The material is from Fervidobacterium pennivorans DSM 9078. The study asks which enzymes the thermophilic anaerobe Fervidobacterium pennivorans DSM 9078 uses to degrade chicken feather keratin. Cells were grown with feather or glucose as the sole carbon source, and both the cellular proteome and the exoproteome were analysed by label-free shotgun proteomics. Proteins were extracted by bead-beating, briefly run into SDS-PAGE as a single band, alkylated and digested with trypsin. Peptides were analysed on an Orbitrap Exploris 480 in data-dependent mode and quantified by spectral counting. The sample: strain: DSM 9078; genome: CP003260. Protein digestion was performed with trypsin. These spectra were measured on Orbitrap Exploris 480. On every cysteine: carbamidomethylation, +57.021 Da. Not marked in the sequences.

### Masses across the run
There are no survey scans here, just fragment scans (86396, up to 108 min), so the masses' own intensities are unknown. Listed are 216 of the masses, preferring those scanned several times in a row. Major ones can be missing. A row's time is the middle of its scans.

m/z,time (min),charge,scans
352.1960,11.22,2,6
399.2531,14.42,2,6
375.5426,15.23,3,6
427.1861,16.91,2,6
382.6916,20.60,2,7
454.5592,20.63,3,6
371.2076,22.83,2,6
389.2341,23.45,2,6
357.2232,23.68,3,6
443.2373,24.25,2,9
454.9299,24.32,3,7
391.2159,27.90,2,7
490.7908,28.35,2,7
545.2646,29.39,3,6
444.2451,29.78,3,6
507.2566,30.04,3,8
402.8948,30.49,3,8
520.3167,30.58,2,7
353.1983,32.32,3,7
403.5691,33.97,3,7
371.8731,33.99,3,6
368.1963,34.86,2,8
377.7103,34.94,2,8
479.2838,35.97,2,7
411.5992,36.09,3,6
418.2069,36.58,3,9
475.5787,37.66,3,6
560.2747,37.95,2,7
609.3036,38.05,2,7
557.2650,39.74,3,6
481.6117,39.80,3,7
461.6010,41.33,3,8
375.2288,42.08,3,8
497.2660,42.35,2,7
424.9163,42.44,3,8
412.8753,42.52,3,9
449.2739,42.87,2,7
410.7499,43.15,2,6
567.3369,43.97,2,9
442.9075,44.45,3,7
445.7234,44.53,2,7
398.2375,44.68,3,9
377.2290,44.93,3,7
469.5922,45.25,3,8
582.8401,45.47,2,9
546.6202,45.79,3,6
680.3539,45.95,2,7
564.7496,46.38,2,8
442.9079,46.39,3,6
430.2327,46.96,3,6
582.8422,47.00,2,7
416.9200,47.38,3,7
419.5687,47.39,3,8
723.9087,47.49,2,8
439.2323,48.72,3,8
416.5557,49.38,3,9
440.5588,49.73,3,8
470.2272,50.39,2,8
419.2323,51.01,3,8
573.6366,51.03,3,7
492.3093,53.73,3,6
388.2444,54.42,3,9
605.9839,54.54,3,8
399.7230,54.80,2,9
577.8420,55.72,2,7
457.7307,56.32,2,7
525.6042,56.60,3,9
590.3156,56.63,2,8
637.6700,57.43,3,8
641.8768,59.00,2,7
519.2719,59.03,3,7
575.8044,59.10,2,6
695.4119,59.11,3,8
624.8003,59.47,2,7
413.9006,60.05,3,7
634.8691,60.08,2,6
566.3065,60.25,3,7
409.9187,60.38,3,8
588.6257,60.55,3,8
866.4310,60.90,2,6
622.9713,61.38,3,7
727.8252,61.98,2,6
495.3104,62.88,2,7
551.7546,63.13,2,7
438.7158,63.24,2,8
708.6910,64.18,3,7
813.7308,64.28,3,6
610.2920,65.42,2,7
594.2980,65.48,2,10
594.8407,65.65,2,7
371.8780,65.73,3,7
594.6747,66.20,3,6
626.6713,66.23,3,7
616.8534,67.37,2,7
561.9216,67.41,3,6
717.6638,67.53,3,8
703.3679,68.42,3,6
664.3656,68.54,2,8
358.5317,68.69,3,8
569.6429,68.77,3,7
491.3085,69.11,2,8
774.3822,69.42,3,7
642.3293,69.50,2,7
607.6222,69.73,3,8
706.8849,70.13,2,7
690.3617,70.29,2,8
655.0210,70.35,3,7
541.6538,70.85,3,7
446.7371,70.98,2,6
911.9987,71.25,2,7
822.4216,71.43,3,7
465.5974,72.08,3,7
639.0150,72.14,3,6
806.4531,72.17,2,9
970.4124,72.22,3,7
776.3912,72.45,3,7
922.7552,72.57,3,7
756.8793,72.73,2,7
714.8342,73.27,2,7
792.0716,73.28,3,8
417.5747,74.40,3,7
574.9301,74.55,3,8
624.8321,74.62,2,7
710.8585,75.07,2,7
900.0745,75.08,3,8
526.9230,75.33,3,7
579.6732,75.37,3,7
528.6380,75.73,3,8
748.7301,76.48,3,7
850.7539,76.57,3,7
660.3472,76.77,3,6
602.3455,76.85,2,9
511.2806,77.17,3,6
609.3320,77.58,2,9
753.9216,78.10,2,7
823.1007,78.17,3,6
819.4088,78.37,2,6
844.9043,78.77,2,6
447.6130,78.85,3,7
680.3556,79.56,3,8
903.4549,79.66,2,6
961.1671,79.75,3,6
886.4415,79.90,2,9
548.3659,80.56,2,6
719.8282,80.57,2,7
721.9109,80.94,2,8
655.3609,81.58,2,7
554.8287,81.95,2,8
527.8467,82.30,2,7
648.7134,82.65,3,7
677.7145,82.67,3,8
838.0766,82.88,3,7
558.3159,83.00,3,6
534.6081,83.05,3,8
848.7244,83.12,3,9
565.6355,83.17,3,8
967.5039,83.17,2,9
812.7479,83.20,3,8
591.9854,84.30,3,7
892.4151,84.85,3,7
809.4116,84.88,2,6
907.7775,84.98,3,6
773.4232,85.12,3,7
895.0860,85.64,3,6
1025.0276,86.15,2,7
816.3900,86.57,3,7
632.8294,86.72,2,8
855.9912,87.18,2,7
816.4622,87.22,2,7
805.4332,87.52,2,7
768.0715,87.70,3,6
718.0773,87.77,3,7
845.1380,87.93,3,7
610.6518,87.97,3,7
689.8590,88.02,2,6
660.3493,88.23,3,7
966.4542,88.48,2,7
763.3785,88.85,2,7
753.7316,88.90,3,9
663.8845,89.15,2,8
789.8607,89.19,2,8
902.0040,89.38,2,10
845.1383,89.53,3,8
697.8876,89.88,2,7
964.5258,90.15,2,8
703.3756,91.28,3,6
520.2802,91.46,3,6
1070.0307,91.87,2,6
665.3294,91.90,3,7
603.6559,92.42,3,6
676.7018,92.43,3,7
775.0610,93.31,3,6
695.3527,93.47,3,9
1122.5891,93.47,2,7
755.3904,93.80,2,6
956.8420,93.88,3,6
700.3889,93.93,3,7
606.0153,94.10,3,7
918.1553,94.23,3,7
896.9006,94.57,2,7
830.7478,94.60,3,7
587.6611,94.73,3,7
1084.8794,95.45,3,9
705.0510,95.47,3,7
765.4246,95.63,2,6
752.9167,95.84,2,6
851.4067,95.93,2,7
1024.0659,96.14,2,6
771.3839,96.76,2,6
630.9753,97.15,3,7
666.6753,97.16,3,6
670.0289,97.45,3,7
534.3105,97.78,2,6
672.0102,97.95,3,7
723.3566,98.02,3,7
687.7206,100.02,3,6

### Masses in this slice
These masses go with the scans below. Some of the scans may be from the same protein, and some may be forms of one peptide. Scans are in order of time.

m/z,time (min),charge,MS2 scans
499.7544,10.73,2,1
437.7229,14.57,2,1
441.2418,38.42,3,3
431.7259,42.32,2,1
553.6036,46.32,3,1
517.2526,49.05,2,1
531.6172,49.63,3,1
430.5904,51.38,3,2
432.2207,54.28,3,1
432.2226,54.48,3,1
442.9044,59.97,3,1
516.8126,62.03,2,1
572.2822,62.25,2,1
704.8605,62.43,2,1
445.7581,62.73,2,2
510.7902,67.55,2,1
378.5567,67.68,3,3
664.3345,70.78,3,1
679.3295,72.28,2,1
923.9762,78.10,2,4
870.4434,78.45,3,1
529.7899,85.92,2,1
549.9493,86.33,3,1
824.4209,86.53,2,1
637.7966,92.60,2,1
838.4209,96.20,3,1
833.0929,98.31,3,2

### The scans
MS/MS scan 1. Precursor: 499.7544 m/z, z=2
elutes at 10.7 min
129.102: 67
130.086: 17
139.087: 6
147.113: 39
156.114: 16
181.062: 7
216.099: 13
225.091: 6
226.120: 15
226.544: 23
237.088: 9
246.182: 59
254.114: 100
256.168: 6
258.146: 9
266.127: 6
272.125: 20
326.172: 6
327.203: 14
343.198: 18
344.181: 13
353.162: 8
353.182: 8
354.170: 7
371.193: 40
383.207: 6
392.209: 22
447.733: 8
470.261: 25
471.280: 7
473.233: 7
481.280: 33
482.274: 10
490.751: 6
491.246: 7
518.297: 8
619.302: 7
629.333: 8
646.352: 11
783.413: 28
Best hit: SQHQNKEK
Chance of being right: 0.99
Could also be: none
Protein: Peptide chain release factor 1 (prfA, A0A172T286)
Annotated peaks: 147.113 y1 | 518.297 y4 | 646.352 y5 | 783.413 y6 | 392.209 y6++ | 216.099 b2 | 353.162 b3 | 129.102 y1-H2O | 130.086 y1-NH3 | 258.146 y2-H2O | 629.333 y5-NH3 | 383.207 y6-H2O++ | 447.733 y7-NH3++ | 353.182 b6-H2O++ | 490.751 precursor-H2O++ | 491.246 precursor-NH3++

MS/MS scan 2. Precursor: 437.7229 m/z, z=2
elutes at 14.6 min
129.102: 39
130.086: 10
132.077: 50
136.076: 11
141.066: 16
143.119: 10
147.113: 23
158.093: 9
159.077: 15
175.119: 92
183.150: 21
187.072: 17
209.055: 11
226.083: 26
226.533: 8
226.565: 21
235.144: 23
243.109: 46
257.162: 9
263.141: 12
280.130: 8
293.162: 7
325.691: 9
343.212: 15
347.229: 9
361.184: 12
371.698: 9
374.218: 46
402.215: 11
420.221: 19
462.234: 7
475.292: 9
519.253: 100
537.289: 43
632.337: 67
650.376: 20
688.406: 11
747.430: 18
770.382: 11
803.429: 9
Best hit: NQIGTGER
Chance of being right: 0.99
Could also be: none
Protein: Peptide chain release factor 1 (prfA, A0A172T286)
Annotated peaks: 175.119 y1 | 361.184 y3 | 462.234 y4 | 519.253 y5 | 632.337 y6 | 243.109 b2 | 158.093 y1-NH3 | 371.698 y7-H2O++ | 226.083 b2-NH3 | 141.066 internal GT-H2O | 159.077 internal GT | 187.072 internal GE

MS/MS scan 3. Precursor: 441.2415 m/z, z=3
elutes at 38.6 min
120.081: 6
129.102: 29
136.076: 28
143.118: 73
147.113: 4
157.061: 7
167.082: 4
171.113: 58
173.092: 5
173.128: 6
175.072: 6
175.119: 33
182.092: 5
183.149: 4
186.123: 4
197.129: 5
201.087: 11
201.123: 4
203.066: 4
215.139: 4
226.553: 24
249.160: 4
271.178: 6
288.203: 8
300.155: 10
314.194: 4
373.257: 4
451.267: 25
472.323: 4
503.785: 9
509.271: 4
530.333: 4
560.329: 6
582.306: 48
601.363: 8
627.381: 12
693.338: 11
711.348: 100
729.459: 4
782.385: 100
Best hit: SDLGGYKEVVVR
Chance of being right: 0.99
Could also be: none
Protein: Peptide chain release factor 1 (prfA, A0A172T286)
Annotated peaks: 175.119 y1 | 373.257 y3 | 472.323 y4 | 601.363 y5 | 729.459 y6 | 503.785 y9++ | 560.329 y10++ | 203.066 b2 | 175.072 a2 | 136.076 Y immonium
Probable co-eluting peptide: VAEMYLR, charge 2, m/z 441.23; its peaks: 171.113 b2 | 288.203 y2 | 300.155 b3 | 451.267 y3 | 582.306 y4 | 711.348 y5 | 782.385 y6

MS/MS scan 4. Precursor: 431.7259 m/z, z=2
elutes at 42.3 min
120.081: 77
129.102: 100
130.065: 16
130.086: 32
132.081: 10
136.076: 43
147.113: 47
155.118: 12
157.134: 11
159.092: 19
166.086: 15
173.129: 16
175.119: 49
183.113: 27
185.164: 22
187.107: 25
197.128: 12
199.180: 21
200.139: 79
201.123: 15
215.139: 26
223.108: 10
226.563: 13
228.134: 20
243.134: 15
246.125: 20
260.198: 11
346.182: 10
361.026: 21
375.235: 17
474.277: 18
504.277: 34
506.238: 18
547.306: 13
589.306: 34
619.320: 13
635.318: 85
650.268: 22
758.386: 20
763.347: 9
Best hit: NLMESIR
Chance of being right: 0.95
Could also be: none
Protein: Peptide chain release factor 1 (prfA, A0A172T286)
Annotated peaks: 175.119 y1 | 375.235 y3 | 504.277 y4 | 635.318 y5 | 228.134 b2 | 200.139 a2

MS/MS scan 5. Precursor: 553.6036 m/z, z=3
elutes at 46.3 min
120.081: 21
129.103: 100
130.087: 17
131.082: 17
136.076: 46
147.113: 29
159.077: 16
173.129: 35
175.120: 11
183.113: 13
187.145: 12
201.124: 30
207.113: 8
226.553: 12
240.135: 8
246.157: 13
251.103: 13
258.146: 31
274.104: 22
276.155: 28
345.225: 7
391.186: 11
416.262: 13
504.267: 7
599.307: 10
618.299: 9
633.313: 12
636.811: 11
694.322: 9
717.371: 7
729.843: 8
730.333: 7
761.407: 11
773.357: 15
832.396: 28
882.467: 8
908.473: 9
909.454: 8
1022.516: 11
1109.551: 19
Best hit: ISADYSNFKEIDEK
Chance of being right: 0.99
Could also be: none
Protein: Peptide chain release factor 1 (prfA, A0A172T286)
Annotated peaks: 147.113 y1 | 276.155 y2 | 391.186 y3 | 504.267 y4 | 633.313 y5 | 761.407 y6 | 908.473 y7 | 1022.516 y8 | 1109.551 y9 | 636.811 y10++ | 694.322 y11++ | 729.843 y12++ | 773.357 y13++ | 201.124 b2 | 129.103 y1-H2O | 130.087 y1-NH3 | 258.146 y2-H2O | 183.113 b2-H2O | 173.129 a2 | 131.082 internal SA-CO | 159.077 internal SA | 251.103 internal YS | 274.104 internal SAD | 120.081 F immonium | 136.076 Y immonium

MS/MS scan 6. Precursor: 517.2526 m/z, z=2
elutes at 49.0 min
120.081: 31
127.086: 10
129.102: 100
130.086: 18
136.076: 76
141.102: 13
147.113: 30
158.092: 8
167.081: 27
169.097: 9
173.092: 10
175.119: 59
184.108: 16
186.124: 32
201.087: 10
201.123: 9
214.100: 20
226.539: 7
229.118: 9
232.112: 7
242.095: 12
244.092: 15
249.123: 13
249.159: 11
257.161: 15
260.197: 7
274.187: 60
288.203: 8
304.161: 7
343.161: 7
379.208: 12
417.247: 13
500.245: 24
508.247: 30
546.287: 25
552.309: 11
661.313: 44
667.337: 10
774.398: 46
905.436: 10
Best hit: QMLDELER
Chance of being right: 0.99
Could also be: none
Protein: Peptide chain release factor 1 (prfA, A0A172T286)
Annotated peaks: 175.119 y1 | 304.161 y2 | 417.247 y3 | 546.287 y4 | 661.313 y5 | 774.398 y6 | 905.436 y7 | 158.092 y1-NH3 | 242.095 b2-H2O | 232.112 a2 | 508.247 precursor-H2O++

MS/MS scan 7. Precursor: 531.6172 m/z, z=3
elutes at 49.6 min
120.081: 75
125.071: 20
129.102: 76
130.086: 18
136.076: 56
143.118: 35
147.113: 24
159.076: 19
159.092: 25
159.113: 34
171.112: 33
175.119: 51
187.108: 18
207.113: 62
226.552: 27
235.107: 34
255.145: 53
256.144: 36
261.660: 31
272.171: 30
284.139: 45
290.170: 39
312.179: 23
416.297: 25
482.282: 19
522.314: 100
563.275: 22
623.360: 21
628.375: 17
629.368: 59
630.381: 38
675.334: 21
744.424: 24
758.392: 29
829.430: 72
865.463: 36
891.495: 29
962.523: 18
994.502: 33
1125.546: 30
Best hit: KMTENLDLKEMIK
Chance of being right: 0.60
Could also be: none
Protein: Peptide chain release factor 1 (prfA, A0A172T286), if the peptide is right
Annotated peaks: 147.113 y1 | 129.102 y1-H2O | 130.086 y1-NH3 | 744.424 y6-NH3
Probable co-eluting peptide: VSPWMEGGQTPLHR, charge 3, m/z 532.26; its peaks: 175.119 y1 | 187.108 b2 | 312.179 y2 | 522.314 y4 | 623.360 y5 | 865.463 y8 | 994.502 y9 | 1125.546 y10

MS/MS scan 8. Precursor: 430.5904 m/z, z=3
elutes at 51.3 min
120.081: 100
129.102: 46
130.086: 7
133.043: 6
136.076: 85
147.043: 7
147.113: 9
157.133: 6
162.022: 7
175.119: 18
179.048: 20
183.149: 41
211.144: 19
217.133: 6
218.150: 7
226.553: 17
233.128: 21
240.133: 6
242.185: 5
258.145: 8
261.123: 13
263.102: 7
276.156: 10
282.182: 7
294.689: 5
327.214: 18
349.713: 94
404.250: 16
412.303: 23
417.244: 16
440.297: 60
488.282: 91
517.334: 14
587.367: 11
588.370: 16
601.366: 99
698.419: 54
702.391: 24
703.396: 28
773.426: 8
Best hit: RIGLFDALKEK
Chance of being right: 0.99
Could also be: none
Protein: Pyridoxal 5'-phosphate synthase subunit PdxT (pdxT, H9UEX7)
Annotated peaks: 147.113 y1 | 276.156 y2 | 404.250 y3 | 517.334 y4 | 588.370 y5 | 294.689 y5++ | 703.396 y6 | 327.214 b3 | 440.297 b4 | 587.367 b5 | 702.391 b6 | 773.426 b7 | 129.102 y1-H2O | 130.086 y1-NH3 | 258.145 y2-H2O | 412.303 a4 | 120.081 F immonium

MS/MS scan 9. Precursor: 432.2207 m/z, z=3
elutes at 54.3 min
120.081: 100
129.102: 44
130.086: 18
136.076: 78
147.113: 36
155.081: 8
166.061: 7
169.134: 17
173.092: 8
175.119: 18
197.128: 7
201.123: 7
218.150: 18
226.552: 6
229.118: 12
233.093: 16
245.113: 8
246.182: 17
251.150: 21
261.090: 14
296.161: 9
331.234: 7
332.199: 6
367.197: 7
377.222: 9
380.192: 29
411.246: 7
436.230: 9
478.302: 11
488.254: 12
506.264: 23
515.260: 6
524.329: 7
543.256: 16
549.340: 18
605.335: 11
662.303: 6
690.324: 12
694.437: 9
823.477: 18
Best hit: IHEYFVEMVK
Chance of being right: 0.99
Could also be: none
Protein: Pyridoxal 5'-phosphate synthase subunit PdxT (pdxT, H9UEX7)
Annotated peaks: 147.113 y1 | 246.182 y2 | 377.222 y3 | 506.264 y4 | 605.335 y5 | 251.150 b2 | 380.192 b3 | 543.256 b4 | 690.324 b5 | 129.102 y1-H2O | 130.086 y1-NH3 | 488.254 y4-H2O | 515.260 a4 | 201.123 internal VE-CO | 229.118 internal VE | 233.093 internal EM-CO | 261.090 internal EM | 120.081 F immonium | 136.076 Y immonium

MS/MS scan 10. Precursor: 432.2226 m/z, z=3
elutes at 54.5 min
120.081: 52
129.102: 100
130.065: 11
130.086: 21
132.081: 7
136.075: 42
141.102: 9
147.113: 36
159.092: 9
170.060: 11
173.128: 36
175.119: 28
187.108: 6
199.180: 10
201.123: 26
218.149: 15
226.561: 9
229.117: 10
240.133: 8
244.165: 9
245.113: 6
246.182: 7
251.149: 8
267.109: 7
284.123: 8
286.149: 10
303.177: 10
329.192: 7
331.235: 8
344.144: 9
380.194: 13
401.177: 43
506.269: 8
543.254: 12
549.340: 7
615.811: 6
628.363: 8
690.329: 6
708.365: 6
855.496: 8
Same precursor as scan 9 and at about the same time. Shared peaks include scan 9's b2, b3, b4, b5, y1, y2 and y4.
Best hit: IHEYFVEMVK
Chance of being right: 0.99
Could also be: none
Protein: Pyridoxal 5'-phosphate synthase subunit PdxT (pdxT, H9UEX7)
Annotated peaks: 147.113 y1 | 246.182 y2 | 506.269 y4 | 251.149 b2 | 380.194 b3 | 543.254 b4 | 690.329 b5 | 129.102 y1-H2O | 130.086 y1-NH3 | 120.081 F immonium | 136.075 Y immonium

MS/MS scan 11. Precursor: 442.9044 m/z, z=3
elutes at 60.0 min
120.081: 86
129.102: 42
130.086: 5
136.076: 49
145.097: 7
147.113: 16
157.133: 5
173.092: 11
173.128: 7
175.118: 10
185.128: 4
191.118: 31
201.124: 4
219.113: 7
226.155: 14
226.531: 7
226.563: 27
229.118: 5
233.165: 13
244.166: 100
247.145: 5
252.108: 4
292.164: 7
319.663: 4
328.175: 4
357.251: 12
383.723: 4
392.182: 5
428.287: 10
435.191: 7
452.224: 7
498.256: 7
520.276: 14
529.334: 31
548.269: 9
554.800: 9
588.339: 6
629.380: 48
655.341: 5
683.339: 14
Best hit: AFLDNHPIMLR
Chance of being right: 0.99
Could also be: none
Protein: Pyridoxal 5'-phosphate synthase subunit PdxT (pdxT, H9UEX7)
Annotated peaks: 175.118 y1 | 629.380 y5 | 383.723 y6++ | 498.256 y8++ | 554.800 y9++ | 219.113 b2 | 191.118 a2 | 120.081 F immonium

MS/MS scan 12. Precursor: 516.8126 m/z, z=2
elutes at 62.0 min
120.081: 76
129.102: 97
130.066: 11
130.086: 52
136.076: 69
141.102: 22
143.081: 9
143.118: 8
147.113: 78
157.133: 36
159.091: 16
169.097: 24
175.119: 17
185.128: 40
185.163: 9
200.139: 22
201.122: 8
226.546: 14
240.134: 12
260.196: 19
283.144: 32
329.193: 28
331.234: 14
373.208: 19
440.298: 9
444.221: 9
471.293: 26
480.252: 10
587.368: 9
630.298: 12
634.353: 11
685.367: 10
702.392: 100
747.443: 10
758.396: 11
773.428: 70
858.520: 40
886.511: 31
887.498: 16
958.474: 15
Relative to scan 8, this peptide measures about 257.14 Da lighter. Recurring here: that scan's b4, b5, b6, b7 and y1. Moved by the same mass: that scan's y4 to 260.196 (y2 here), y5 to 331.234 (y3 here).
Best hit: RIGLFDALK
Chance of being right: 0.99
Could also be: none
Protein: Pyridoxal 5'-phosphate synthase subunit PdxT (pdxT, H9UEX7)
Annotated peaks: 147.113 y1 | 260.196 y2 | 331.234 y3 | 440.298 b4 | 587.368 b5 | 702.392 b6 | 773.428 b7 | 886.511 b8 | 129.102 y1-H2O | 130.086 y1-NH3 | 685.367 b6-NH3 | 858.520 a8 | 157.133 internal AL-CO | 185.128 internal AL | 120.081 F immonium
Probable co-eluting peptide: FYPALAEKWDGPR, charge 3, m/z 517.26; its peaks: 175.119 y1 | 329.193 y3 | 444.221 y4 | 630.298 y5 | 758.396 y6 | 958.474 y8

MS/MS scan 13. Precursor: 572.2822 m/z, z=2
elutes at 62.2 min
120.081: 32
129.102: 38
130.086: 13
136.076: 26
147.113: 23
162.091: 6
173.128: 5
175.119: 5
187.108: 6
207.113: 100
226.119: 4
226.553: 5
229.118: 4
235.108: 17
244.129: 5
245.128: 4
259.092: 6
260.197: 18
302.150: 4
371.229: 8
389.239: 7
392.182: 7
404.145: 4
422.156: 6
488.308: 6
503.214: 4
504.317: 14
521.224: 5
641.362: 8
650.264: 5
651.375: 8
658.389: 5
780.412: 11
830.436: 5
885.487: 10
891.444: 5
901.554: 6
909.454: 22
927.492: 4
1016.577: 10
Best hit: SFEEYVEIK
Chance of being right: 0.99
Could also be: none
Protein: Pyridoxal 5'-phosphate synthase subunit PdxT (pdxT, H9UEX7)
Annotated peaks: 147.113 y1 | 260.197 y2 | 389.239 y3 | 488.308 y4 | 651.375 y5 | 780.412 y6 | 909.454 y7 | 235.108 b2 | 129.102 y1-H2O | 130.086 y1-NH3 | 371.229 y3-H2O | 891.444 y7-H2O | 207.113 a2 | 229.118 internal VE | 259.092 internal EE | 392.182 internal EYV | 404.145 internal EEY-H2O | 422.156 internal EEY | 521.224 internal EEYV | 120.081 F immonium | 136.076 Y immonium

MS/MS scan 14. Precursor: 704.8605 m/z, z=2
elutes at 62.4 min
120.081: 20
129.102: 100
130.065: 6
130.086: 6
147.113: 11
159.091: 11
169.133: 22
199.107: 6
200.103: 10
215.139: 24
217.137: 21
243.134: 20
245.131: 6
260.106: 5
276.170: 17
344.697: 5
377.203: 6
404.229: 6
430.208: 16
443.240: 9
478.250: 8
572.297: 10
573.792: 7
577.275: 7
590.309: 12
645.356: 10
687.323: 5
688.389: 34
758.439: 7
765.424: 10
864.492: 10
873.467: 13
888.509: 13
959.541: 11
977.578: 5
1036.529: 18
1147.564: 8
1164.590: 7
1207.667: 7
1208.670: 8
Best hit: LMQYDIEQQLK
Chance of being right: 0.99
Could also be: none
Protein: Peptide chain release factor 1 (prfA, A0A172T286)
Annotated peaks: 147.113 y1 | 645.356 y5 | 758.439 y6 | 873.467 y7 | 1036.529 y8 | 1164.590 y9 | 245.131 b2 | 129.102 y1-H2O | 130.086 y1-NH3 | 1147.564 y9-NH3 | 573.792 y9-H2O++ | 217.137 a2
Probable co-eluting peptide: LELDKKNEWASLPLTTEK, charge 3, m/z 705.72; its peaks: 243.134 b2 | 377.203 y3 | 478.250 y4 | 688.389 y6 | 959.541 y9

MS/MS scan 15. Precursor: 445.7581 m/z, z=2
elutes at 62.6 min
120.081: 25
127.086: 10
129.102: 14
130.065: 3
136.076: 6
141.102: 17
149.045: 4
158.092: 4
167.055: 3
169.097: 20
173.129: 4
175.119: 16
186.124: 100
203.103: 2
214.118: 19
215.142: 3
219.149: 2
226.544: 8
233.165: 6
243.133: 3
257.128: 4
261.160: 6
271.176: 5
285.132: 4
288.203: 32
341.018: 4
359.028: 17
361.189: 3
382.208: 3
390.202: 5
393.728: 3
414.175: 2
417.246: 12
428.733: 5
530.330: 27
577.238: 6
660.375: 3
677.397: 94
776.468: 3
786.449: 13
Best hit: NVFLEIR
Chance of being right: 0.99
Could also be: none
Protein: Peptide chain release factor 1 (prfA, A0A172T286)
Annotated peaks: 175.119 y1 | 288.203 y2 | 417.246 y3 | 530.330 y4 | 677.397 y5 | 776.468 y6 | 214.118 b2 | 361.189 b3 | 158.092 y1-NH3 | 271.176 y2-NH3 | 660.375 y5-NH3 | 186.124 a2 | 233.165 internal FL-CO | 243.133 internal LE | 261.160 internal FL | 390.202 internal FLE | 120.081 F immonium

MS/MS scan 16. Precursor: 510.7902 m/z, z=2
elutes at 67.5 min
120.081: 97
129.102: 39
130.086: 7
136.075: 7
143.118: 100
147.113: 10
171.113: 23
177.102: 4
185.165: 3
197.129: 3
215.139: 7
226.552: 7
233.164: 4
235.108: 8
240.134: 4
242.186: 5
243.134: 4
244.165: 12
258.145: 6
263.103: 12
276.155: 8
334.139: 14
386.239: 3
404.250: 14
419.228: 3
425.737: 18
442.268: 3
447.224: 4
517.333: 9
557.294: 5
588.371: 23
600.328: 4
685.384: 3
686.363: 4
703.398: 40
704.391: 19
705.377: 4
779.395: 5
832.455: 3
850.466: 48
Compared with scan 8, this peptide measures about 269.18 Da lighter. Shared peaks include scan 8's y1, y2, y3, y4, y5 and y6. Shifted by that mass: scan 8's b4 to 171.113 (b2 here).
Best hit: GLFDALKEK
Chance of being right: 0.99
Could also be: none
Protein: Pyridoxal 5'-phosphate synthase subunit PdxT (pdxT, H9UEX7)
Annotated peaks: 147.113 y1 | 276.155 y2 | 404.250 y3 | 517.333 y4 | 588.371 y5 | 703.398 y6 | 850.466 y7 | 425.737 y7++ | 171.113 b2 | 129.102 y1-H2O | 130.086 y1-NH3 | 258.145 y2-H2O | 386.239 y3-H2O | 685.384 y6-H2O | 832.455 y7-H2O | 143.118 a2 | 235.108 internal FD-CO | 242.186 internal LK | 263.103 internal FD | 334.139 internal FDA | 442.268 internal ALKE | 447.224 internal LFDA | 120.081 F immonium

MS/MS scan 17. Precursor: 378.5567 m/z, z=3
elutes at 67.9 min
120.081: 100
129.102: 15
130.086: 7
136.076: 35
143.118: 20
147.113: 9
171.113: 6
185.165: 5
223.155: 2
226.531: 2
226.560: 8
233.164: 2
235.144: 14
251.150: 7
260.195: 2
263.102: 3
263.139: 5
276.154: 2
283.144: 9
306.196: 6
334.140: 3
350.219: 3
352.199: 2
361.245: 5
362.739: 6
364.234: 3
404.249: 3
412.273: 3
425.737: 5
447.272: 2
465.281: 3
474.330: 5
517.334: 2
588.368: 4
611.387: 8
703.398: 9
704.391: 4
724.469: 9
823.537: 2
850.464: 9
Relative to scan 16, the neutral mass is about 113.08 Da heavier. Shared peaks include scan 16's y1, y2, y3, y4, y5, y6, y7 and y7++.
Best hit: IGLFDALKEK
Chance of being right: 0.99
Could also be: none
Protein: Pyridoxal 5'-phosphate synthase subunit PdxT (pdxT, H9UEX7)
Annotated peaks: 147.113 y1 | 276.154 y2 | 404.249 y3 | 517.334 y4 | 588.368 y5 | 703.398 y6 | 352.199 y6++ | 850.464 y7 | 425.737 y7++ | 171.113 b2 | 129.102 y1-H2O | 130.086 y1-NH3 | 143.118 a2 | 263.102 internal FD | 334.140 internal FDA | 120.081 F immonium
Probable co-eluting peptide: FYVLHITLK, charge 3, m/z 378.56; its peaks: 260.195 y2 | 361.245 y3 | 474.330 y4 | 611.387 y5 | 724.469 y6 | 823.537 y7

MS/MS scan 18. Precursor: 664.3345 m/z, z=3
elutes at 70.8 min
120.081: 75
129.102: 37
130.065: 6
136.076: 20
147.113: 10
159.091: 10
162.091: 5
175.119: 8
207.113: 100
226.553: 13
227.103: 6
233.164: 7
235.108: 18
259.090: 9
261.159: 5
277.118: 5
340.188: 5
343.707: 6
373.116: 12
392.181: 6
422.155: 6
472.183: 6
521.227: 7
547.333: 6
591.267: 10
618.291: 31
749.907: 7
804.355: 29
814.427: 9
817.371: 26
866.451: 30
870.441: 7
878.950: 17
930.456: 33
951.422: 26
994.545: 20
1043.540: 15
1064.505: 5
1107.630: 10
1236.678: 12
Against scan 13, the neutral mass is about 847.43 Da heavier. Recurring here: scan 13's b2 and y1. Moved by the same mass: scan 13's y2 to 1107.630 (y9 here), y3 to 1236.678 (y10 here).
Best hit: SFEEYVEIKGFDRPFK
Chance of being right: 0.99
Could also be: none
Protein: Pyridoxal 5'-phosphate synthase subunit PdxT (pdxT, H9UEX7)
Annotated peaks: 147.113 y1 | 547.333 y4 | 866.451 y7 | 994.545 y8 | 1107.630 y9 | 1236.678 y10 | 749.907 y12++ | 814.427 y13++ | 878.950 y14++ | 235.108 b2 | 129.102 y1-H2O | 870.441 y14-NH3++ | 207.113 a2 | 259.090 internal EE | 277.118 internal FE | 392.181 internal EYV | 422.155 internal EEY | 521.227 internal EEYV | 120.081 F immonium | 136.076 Y immonium

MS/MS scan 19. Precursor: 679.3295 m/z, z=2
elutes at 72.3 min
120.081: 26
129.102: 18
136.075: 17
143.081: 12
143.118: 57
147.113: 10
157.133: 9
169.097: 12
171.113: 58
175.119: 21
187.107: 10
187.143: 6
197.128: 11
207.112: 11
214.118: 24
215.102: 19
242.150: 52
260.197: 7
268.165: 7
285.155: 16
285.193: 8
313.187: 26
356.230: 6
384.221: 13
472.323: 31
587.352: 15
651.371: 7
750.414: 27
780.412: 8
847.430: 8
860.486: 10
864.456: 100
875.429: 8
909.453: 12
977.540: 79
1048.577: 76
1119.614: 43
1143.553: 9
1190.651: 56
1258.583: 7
Compared with scan 13, the neutral mass is about 214.09 Da heavier. The peaks in common include that scan's y1, y2, y5, y6 and y7.
Best hit: VDSFEEYVEIK
Chance of being right: 0.90
Could also be: none
Protein: Pyridoxal 5'-phosphate synthase subunit PdxT (pdxT, H9UEX7)
Annotated peaks: 147.113 y1 | 260.197 y2 | 651.371 y5 | 780.412 y6 | 909.453 y7 | 1143.553 y9 | 1258.583 y10 | 215.102 b2 | 129.102 y1-H2O | 187.107 a2 | 120.081 F immonium | 136.075 Y immonium

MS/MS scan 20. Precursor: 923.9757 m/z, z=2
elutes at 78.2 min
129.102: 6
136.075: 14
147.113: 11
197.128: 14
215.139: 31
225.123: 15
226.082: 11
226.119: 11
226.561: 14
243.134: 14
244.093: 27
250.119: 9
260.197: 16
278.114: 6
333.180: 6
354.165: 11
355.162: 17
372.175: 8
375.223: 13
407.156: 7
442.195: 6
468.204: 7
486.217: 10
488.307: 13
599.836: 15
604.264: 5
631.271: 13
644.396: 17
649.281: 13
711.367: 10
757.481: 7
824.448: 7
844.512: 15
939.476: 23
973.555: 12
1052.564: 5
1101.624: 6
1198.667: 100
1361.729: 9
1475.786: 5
Best hit: EIENYPQESLGVIDIK
Chance of being right: 0.99
Could also be: none
Protein: Pyridoxal 5'-phosphate synthase subunit PdxT (pdxT, H9UEX7)
Annotated peaks: 147.113 y1 | 260.197 y2 | 375.223 y3 | 488.307 y4 | 644.396 y6 | 757.481 y7 | 844.512 y8 | 973.555 y9 | 1198.667 y11 | 599.836 y11++ | 1361.729 y12 | 243.134 b2 | 372.175 b3 | 486.217 b4 | 649.281 b5 | 129.102 y1-H2O | 225.123 b2-H2O | 354.165 b3-H2O | 468.204 b4-H2O | 631.271 b5-H2O | 215.139 a2 | 226.082 internal EN-H2O | 226.119 internal PQ | 244.093 internal EN | 250.119 internal NY-CO | 278.114 internal NY | 355.162 internal PQE | 407.156 internal ENY | 442.195 internal PQES | 136.075 Y immonium

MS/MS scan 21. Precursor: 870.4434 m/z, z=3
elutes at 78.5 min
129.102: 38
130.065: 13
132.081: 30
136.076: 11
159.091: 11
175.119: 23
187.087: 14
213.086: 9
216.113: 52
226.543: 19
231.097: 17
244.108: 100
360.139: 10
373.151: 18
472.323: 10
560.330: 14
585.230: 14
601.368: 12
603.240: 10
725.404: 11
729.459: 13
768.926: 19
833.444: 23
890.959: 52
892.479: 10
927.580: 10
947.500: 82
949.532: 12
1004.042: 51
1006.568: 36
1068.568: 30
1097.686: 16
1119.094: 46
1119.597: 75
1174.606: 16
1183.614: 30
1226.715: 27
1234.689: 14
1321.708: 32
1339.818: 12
Relative to scan 3, the neutral mass is about 1287.61 Da heavier. The peaks in common include that scan's y1, y4, y5, y6 and y10++.
Best hit: GWETEILDESKSDLGGYKEVVVR
Chance of being right: 0.99
Could also be: none
Protein: Peptide chain release factor 1 (prfA, A0A172T286)
Annotated peaks: 175.119 y1 | 472.323 y4 | 601.368 y5 | 729.459 y6 | 949.532 y8 | 1006.568 y9 | 560.330 y10++ | 1234.689 y11 | 1321.708 y12 | 725.404 y13++ | 768.926 y14++ | 833.444 y15++ | 890.959 y16++ | 947.500 y17++ | 1004.042 y18++ | 1068.568 y19++ | 1119.094 y20++ | 1183.614 y21++ | 244.108 b2 | 373.151 b3 | 603.240 b5 | 1174.606 y21-H2O++ | 585.230 b5-H2O | 216.113 a2 | 213.086 internal ET-H2O | 231.097 internal ET | 360.139 internal ETE | 136.076 Y immonium | 159.091 W immonium | 1119.597 y20++ isotope

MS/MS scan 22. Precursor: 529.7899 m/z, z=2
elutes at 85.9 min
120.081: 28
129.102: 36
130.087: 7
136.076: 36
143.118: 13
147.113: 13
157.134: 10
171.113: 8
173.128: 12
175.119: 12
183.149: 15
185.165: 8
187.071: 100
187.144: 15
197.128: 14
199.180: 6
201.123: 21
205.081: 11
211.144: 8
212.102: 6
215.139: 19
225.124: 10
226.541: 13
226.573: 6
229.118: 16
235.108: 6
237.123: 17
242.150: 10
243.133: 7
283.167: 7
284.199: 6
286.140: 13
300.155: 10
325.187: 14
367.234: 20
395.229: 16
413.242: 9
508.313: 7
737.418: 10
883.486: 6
Best hit: ELGILQTVEG
Chance of being right: 0.90
Could also be: none
Protein: Peptide chain release factor 1 (prfA, A0A172T286)
Annotated peaks: 205.081 y2 | 243.133 b2 | 300.155 b3 | 413.242 b4 | 187.071 y2-H2O | 286.140 y3-H2O | 225.124 b2-H2O | 395.229 b4-H2O | 508.313 b5-H2O | 737.418 b7-H2O | 215.139 a2 | 284.199 internal LGI

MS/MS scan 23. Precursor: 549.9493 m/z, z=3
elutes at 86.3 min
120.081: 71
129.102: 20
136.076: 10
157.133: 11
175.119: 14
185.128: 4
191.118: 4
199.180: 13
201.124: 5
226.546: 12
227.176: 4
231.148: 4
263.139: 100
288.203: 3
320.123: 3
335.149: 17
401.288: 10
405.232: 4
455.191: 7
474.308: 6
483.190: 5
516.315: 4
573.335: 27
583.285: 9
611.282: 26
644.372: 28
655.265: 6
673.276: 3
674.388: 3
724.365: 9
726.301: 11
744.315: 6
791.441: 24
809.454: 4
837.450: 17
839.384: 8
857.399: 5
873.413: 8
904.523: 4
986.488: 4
Best hit: AGTGGEEAALFAGDLLR
Chance of being right: 0.99
Could also be: none
Protein: Peptide chain release factor 1 (prfA, A0A172T286)
Annotated peaks: 175.119 y1 | 288.203 y2 | 401.288 y3 | 516.315 y4 | 573.335 y5 | 644.372 y6 | 791.441 y7 | 904.523 y8 | 673.276 b8 | 744.315 b9 | 857.399 b10 | 455.191 b6-H2O | 655.265 b8-H2O | 726.301 b9-H2O | 839.384 b10-H2O | 157.133 internal AL-CO | 185.128 internal AL | 199.180 internal LL-CO | 227.176 internal LL | 120.081 F immonium

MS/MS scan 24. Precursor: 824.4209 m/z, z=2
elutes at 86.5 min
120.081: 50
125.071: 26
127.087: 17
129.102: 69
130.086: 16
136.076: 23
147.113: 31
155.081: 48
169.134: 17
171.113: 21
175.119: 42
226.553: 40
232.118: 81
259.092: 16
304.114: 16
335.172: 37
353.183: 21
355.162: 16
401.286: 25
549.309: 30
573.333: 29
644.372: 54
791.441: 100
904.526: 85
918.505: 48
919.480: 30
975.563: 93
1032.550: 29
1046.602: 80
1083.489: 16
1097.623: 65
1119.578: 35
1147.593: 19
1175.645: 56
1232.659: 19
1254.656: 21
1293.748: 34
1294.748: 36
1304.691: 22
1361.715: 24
The same neutral mass as scan 23, in a different charge state and at about the same time. Recurring here: that scan's y1, y3, y5, y6, y7 and y8.
Best hit: AGTGGEEAALFAGDLLR
Chance of being right: 0.99
Could also be: none
Protein: Peptide chain release factor 1 (prfA, A0A172T286)
Annotated peaks: 175.119 y1 | 401.286 y3 | 573.333 y5 | 644.372 y6 | 791.441 y7 | 904.526 y8 | 975.563 y9 | 1046.602 y10 | 1175.645 y11 | 1304.691 y12 | 1361.715 y13 | 259.092 internal EE | 120.081 F immonium

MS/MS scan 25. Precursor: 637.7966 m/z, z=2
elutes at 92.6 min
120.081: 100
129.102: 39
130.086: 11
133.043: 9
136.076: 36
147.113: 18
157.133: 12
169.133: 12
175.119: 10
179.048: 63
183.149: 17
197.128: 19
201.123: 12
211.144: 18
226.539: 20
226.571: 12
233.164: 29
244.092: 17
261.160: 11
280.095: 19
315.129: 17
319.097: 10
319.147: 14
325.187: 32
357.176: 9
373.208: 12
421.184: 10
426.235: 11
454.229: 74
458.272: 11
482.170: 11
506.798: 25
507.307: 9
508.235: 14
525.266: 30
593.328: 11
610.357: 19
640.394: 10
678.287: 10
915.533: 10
Best hit: IFNGFPVYGTC
Chance of being right: 0.55
Could also be: none
Protein: Pyridoxal 5'-phosphate synthase subunit PdxT (pdxT, H9UEX7), if the peptide is right
Annotated peaks: 179.048 y1 | 280.095 y2 | 261.160 b2 | 482.170 y4-H2O | 678.287 y6-H2O | 233.164 a2 | 120.081 F immonium | 133.043 C(cam) immonium | 136.076 Y immonium

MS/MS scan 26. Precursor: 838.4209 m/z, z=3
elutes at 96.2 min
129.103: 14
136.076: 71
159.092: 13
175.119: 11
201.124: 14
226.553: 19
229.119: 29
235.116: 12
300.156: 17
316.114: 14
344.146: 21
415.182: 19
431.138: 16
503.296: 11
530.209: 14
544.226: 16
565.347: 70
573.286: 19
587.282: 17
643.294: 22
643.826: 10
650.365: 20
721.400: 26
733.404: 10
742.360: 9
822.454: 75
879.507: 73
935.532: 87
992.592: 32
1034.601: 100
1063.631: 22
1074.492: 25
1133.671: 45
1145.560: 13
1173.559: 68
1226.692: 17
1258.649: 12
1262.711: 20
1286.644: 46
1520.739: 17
Best hit: VEAWGEGVETLAFLDNHPIM(ox)LR
Chance of being right: 0.60
Could also be: none
Protein: Pyridoxal 5'-phosphate synthase subunit PdxT (pdxT, H9UEX7), if the peptide is right
Annotated peaks: 175.119 y1 | 229.119 b2 | 300.156 b3 | 201.124 a2 | 159.092 W immonium
Probable co-eluting peptide: LDDAEVVITAFGTVAR, charge 2, m/z 838.95; its peaks: 344.146 b3 | 415.182 b4 | 503.296 y5 | 544.226 b5 | 643.294 b6 | 650.365 y6 | 721.400 y7 | 742.360 b7 | 935.532 y9 | 1034.601 y10 | 1133.671 y11 | 1262.711 y12

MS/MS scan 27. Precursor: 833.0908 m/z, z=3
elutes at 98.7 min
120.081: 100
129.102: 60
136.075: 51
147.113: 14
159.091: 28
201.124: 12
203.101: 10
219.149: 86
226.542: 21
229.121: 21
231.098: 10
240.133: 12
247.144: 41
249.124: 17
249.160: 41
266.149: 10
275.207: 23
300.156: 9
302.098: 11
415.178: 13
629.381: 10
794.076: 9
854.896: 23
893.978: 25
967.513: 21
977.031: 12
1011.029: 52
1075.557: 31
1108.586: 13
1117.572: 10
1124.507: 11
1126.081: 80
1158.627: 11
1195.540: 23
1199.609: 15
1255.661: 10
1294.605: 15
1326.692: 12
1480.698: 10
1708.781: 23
Best hit: VEAWGEGVETLAFLDNHPIMLR
Chance of being right: 0.90
Could also be: VFTESFTQEVLRDVLEEAEKK (0.05)
More than one peptide fits the precursor and some of the fragments.
Protein: Pyridoxal 5'-phosphate synthase subunit PdxT (pdxT, H9UEX7)
Annotated peaks, taking the likeliest candidate: 629.381 y5 | 1108.586 y9 | 1255.661 y10 | 1326.692 y11 | 1199.609 y21++ | 229.121 b2 | 300.156 b3 | 1126.081 y20-H2O++ | 201.124 a2 | 120.081 F immonium | 159.091 W immonium

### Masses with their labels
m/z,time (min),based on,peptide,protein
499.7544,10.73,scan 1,SQHQNKEK,prfA
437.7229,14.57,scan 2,NQIGTGER,prfA
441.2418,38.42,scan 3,SDLGGYKEVVVR,prfA
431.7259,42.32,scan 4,NLMESIR,prfA
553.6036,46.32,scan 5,ISADYSNFKEIDEK,prfA
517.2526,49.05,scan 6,QMLDELER,prfA
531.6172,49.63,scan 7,KMTENLDLKEMIK (uncertain),"prfA, if the peptide is right"
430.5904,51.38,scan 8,RIGLFDALKEK,pdxT
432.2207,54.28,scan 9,IHEYFVEMVK,pdxT
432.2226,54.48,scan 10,IHEYFVEMVK,pdxT
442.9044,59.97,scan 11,AFLDNHPIMLR,pdxT
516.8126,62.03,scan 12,RIGLFDALK,pdxT
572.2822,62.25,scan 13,SFEEYVEIK,pdxT
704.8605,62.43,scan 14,LMQYDIEQQLK,prfA
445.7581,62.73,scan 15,NVFLEIR,prfA
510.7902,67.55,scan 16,GLFDALKEK,pdxT
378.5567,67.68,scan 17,IGLFDALKEK,pdxT
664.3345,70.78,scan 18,SFEEYVEIKGFDRPFK,pdxT
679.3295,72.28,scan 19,VDSFEEYVEIK,pdxT
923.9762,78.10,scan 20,EIENYPQESLGVIDIK,pdxT
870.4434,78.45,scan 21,GWETEILDESKSDLGGYKEVVVR,prfA
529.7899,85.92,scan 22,ELGILQTVEG,prfA
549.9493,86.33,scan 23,AGTGGEEAALFAGDLLR,prfA
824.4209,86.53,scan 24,AGTGGEEAALFAGDLLR,prfA
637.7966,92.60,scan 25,IFNGFPVYGTC (uncertain),"pdxT, if the peptide is right"
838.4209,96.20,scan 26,VEAWGEGVETLAFLDNHPIM(ox)LR (uncertain),"pdxT, if the peptide is right"
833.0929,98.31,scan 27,VEAWGEGVETLAFLDNHPIMLR,pdxT

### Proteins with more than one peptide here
- Scans 1, 2, 3, 4, 5, 6, 14, 15, 21, 22, 23 and 24: 11 peptides of Peptide chain release factor 1 (prfA, A0A172T286). These scans cover residues 4-10, 15-22, 36-49, 101-124, 134-156, 252-259, 286-293 and 334-354 of its 354 residues. Scan 7 may belong here too.
- Scans 8, 9, 10, 11, 12, 13, 16, 17, 18, 19, 20 and 27: 11 peptides of Pyridoxal 5'-phosphate synthase subunit PdxT (pdxT, H9UEX7). These scans cover residues 57-67, 87-102, 112-129, 138-159 and 178-187 of its 192 residues. Scans 25 and 26 may belong here too.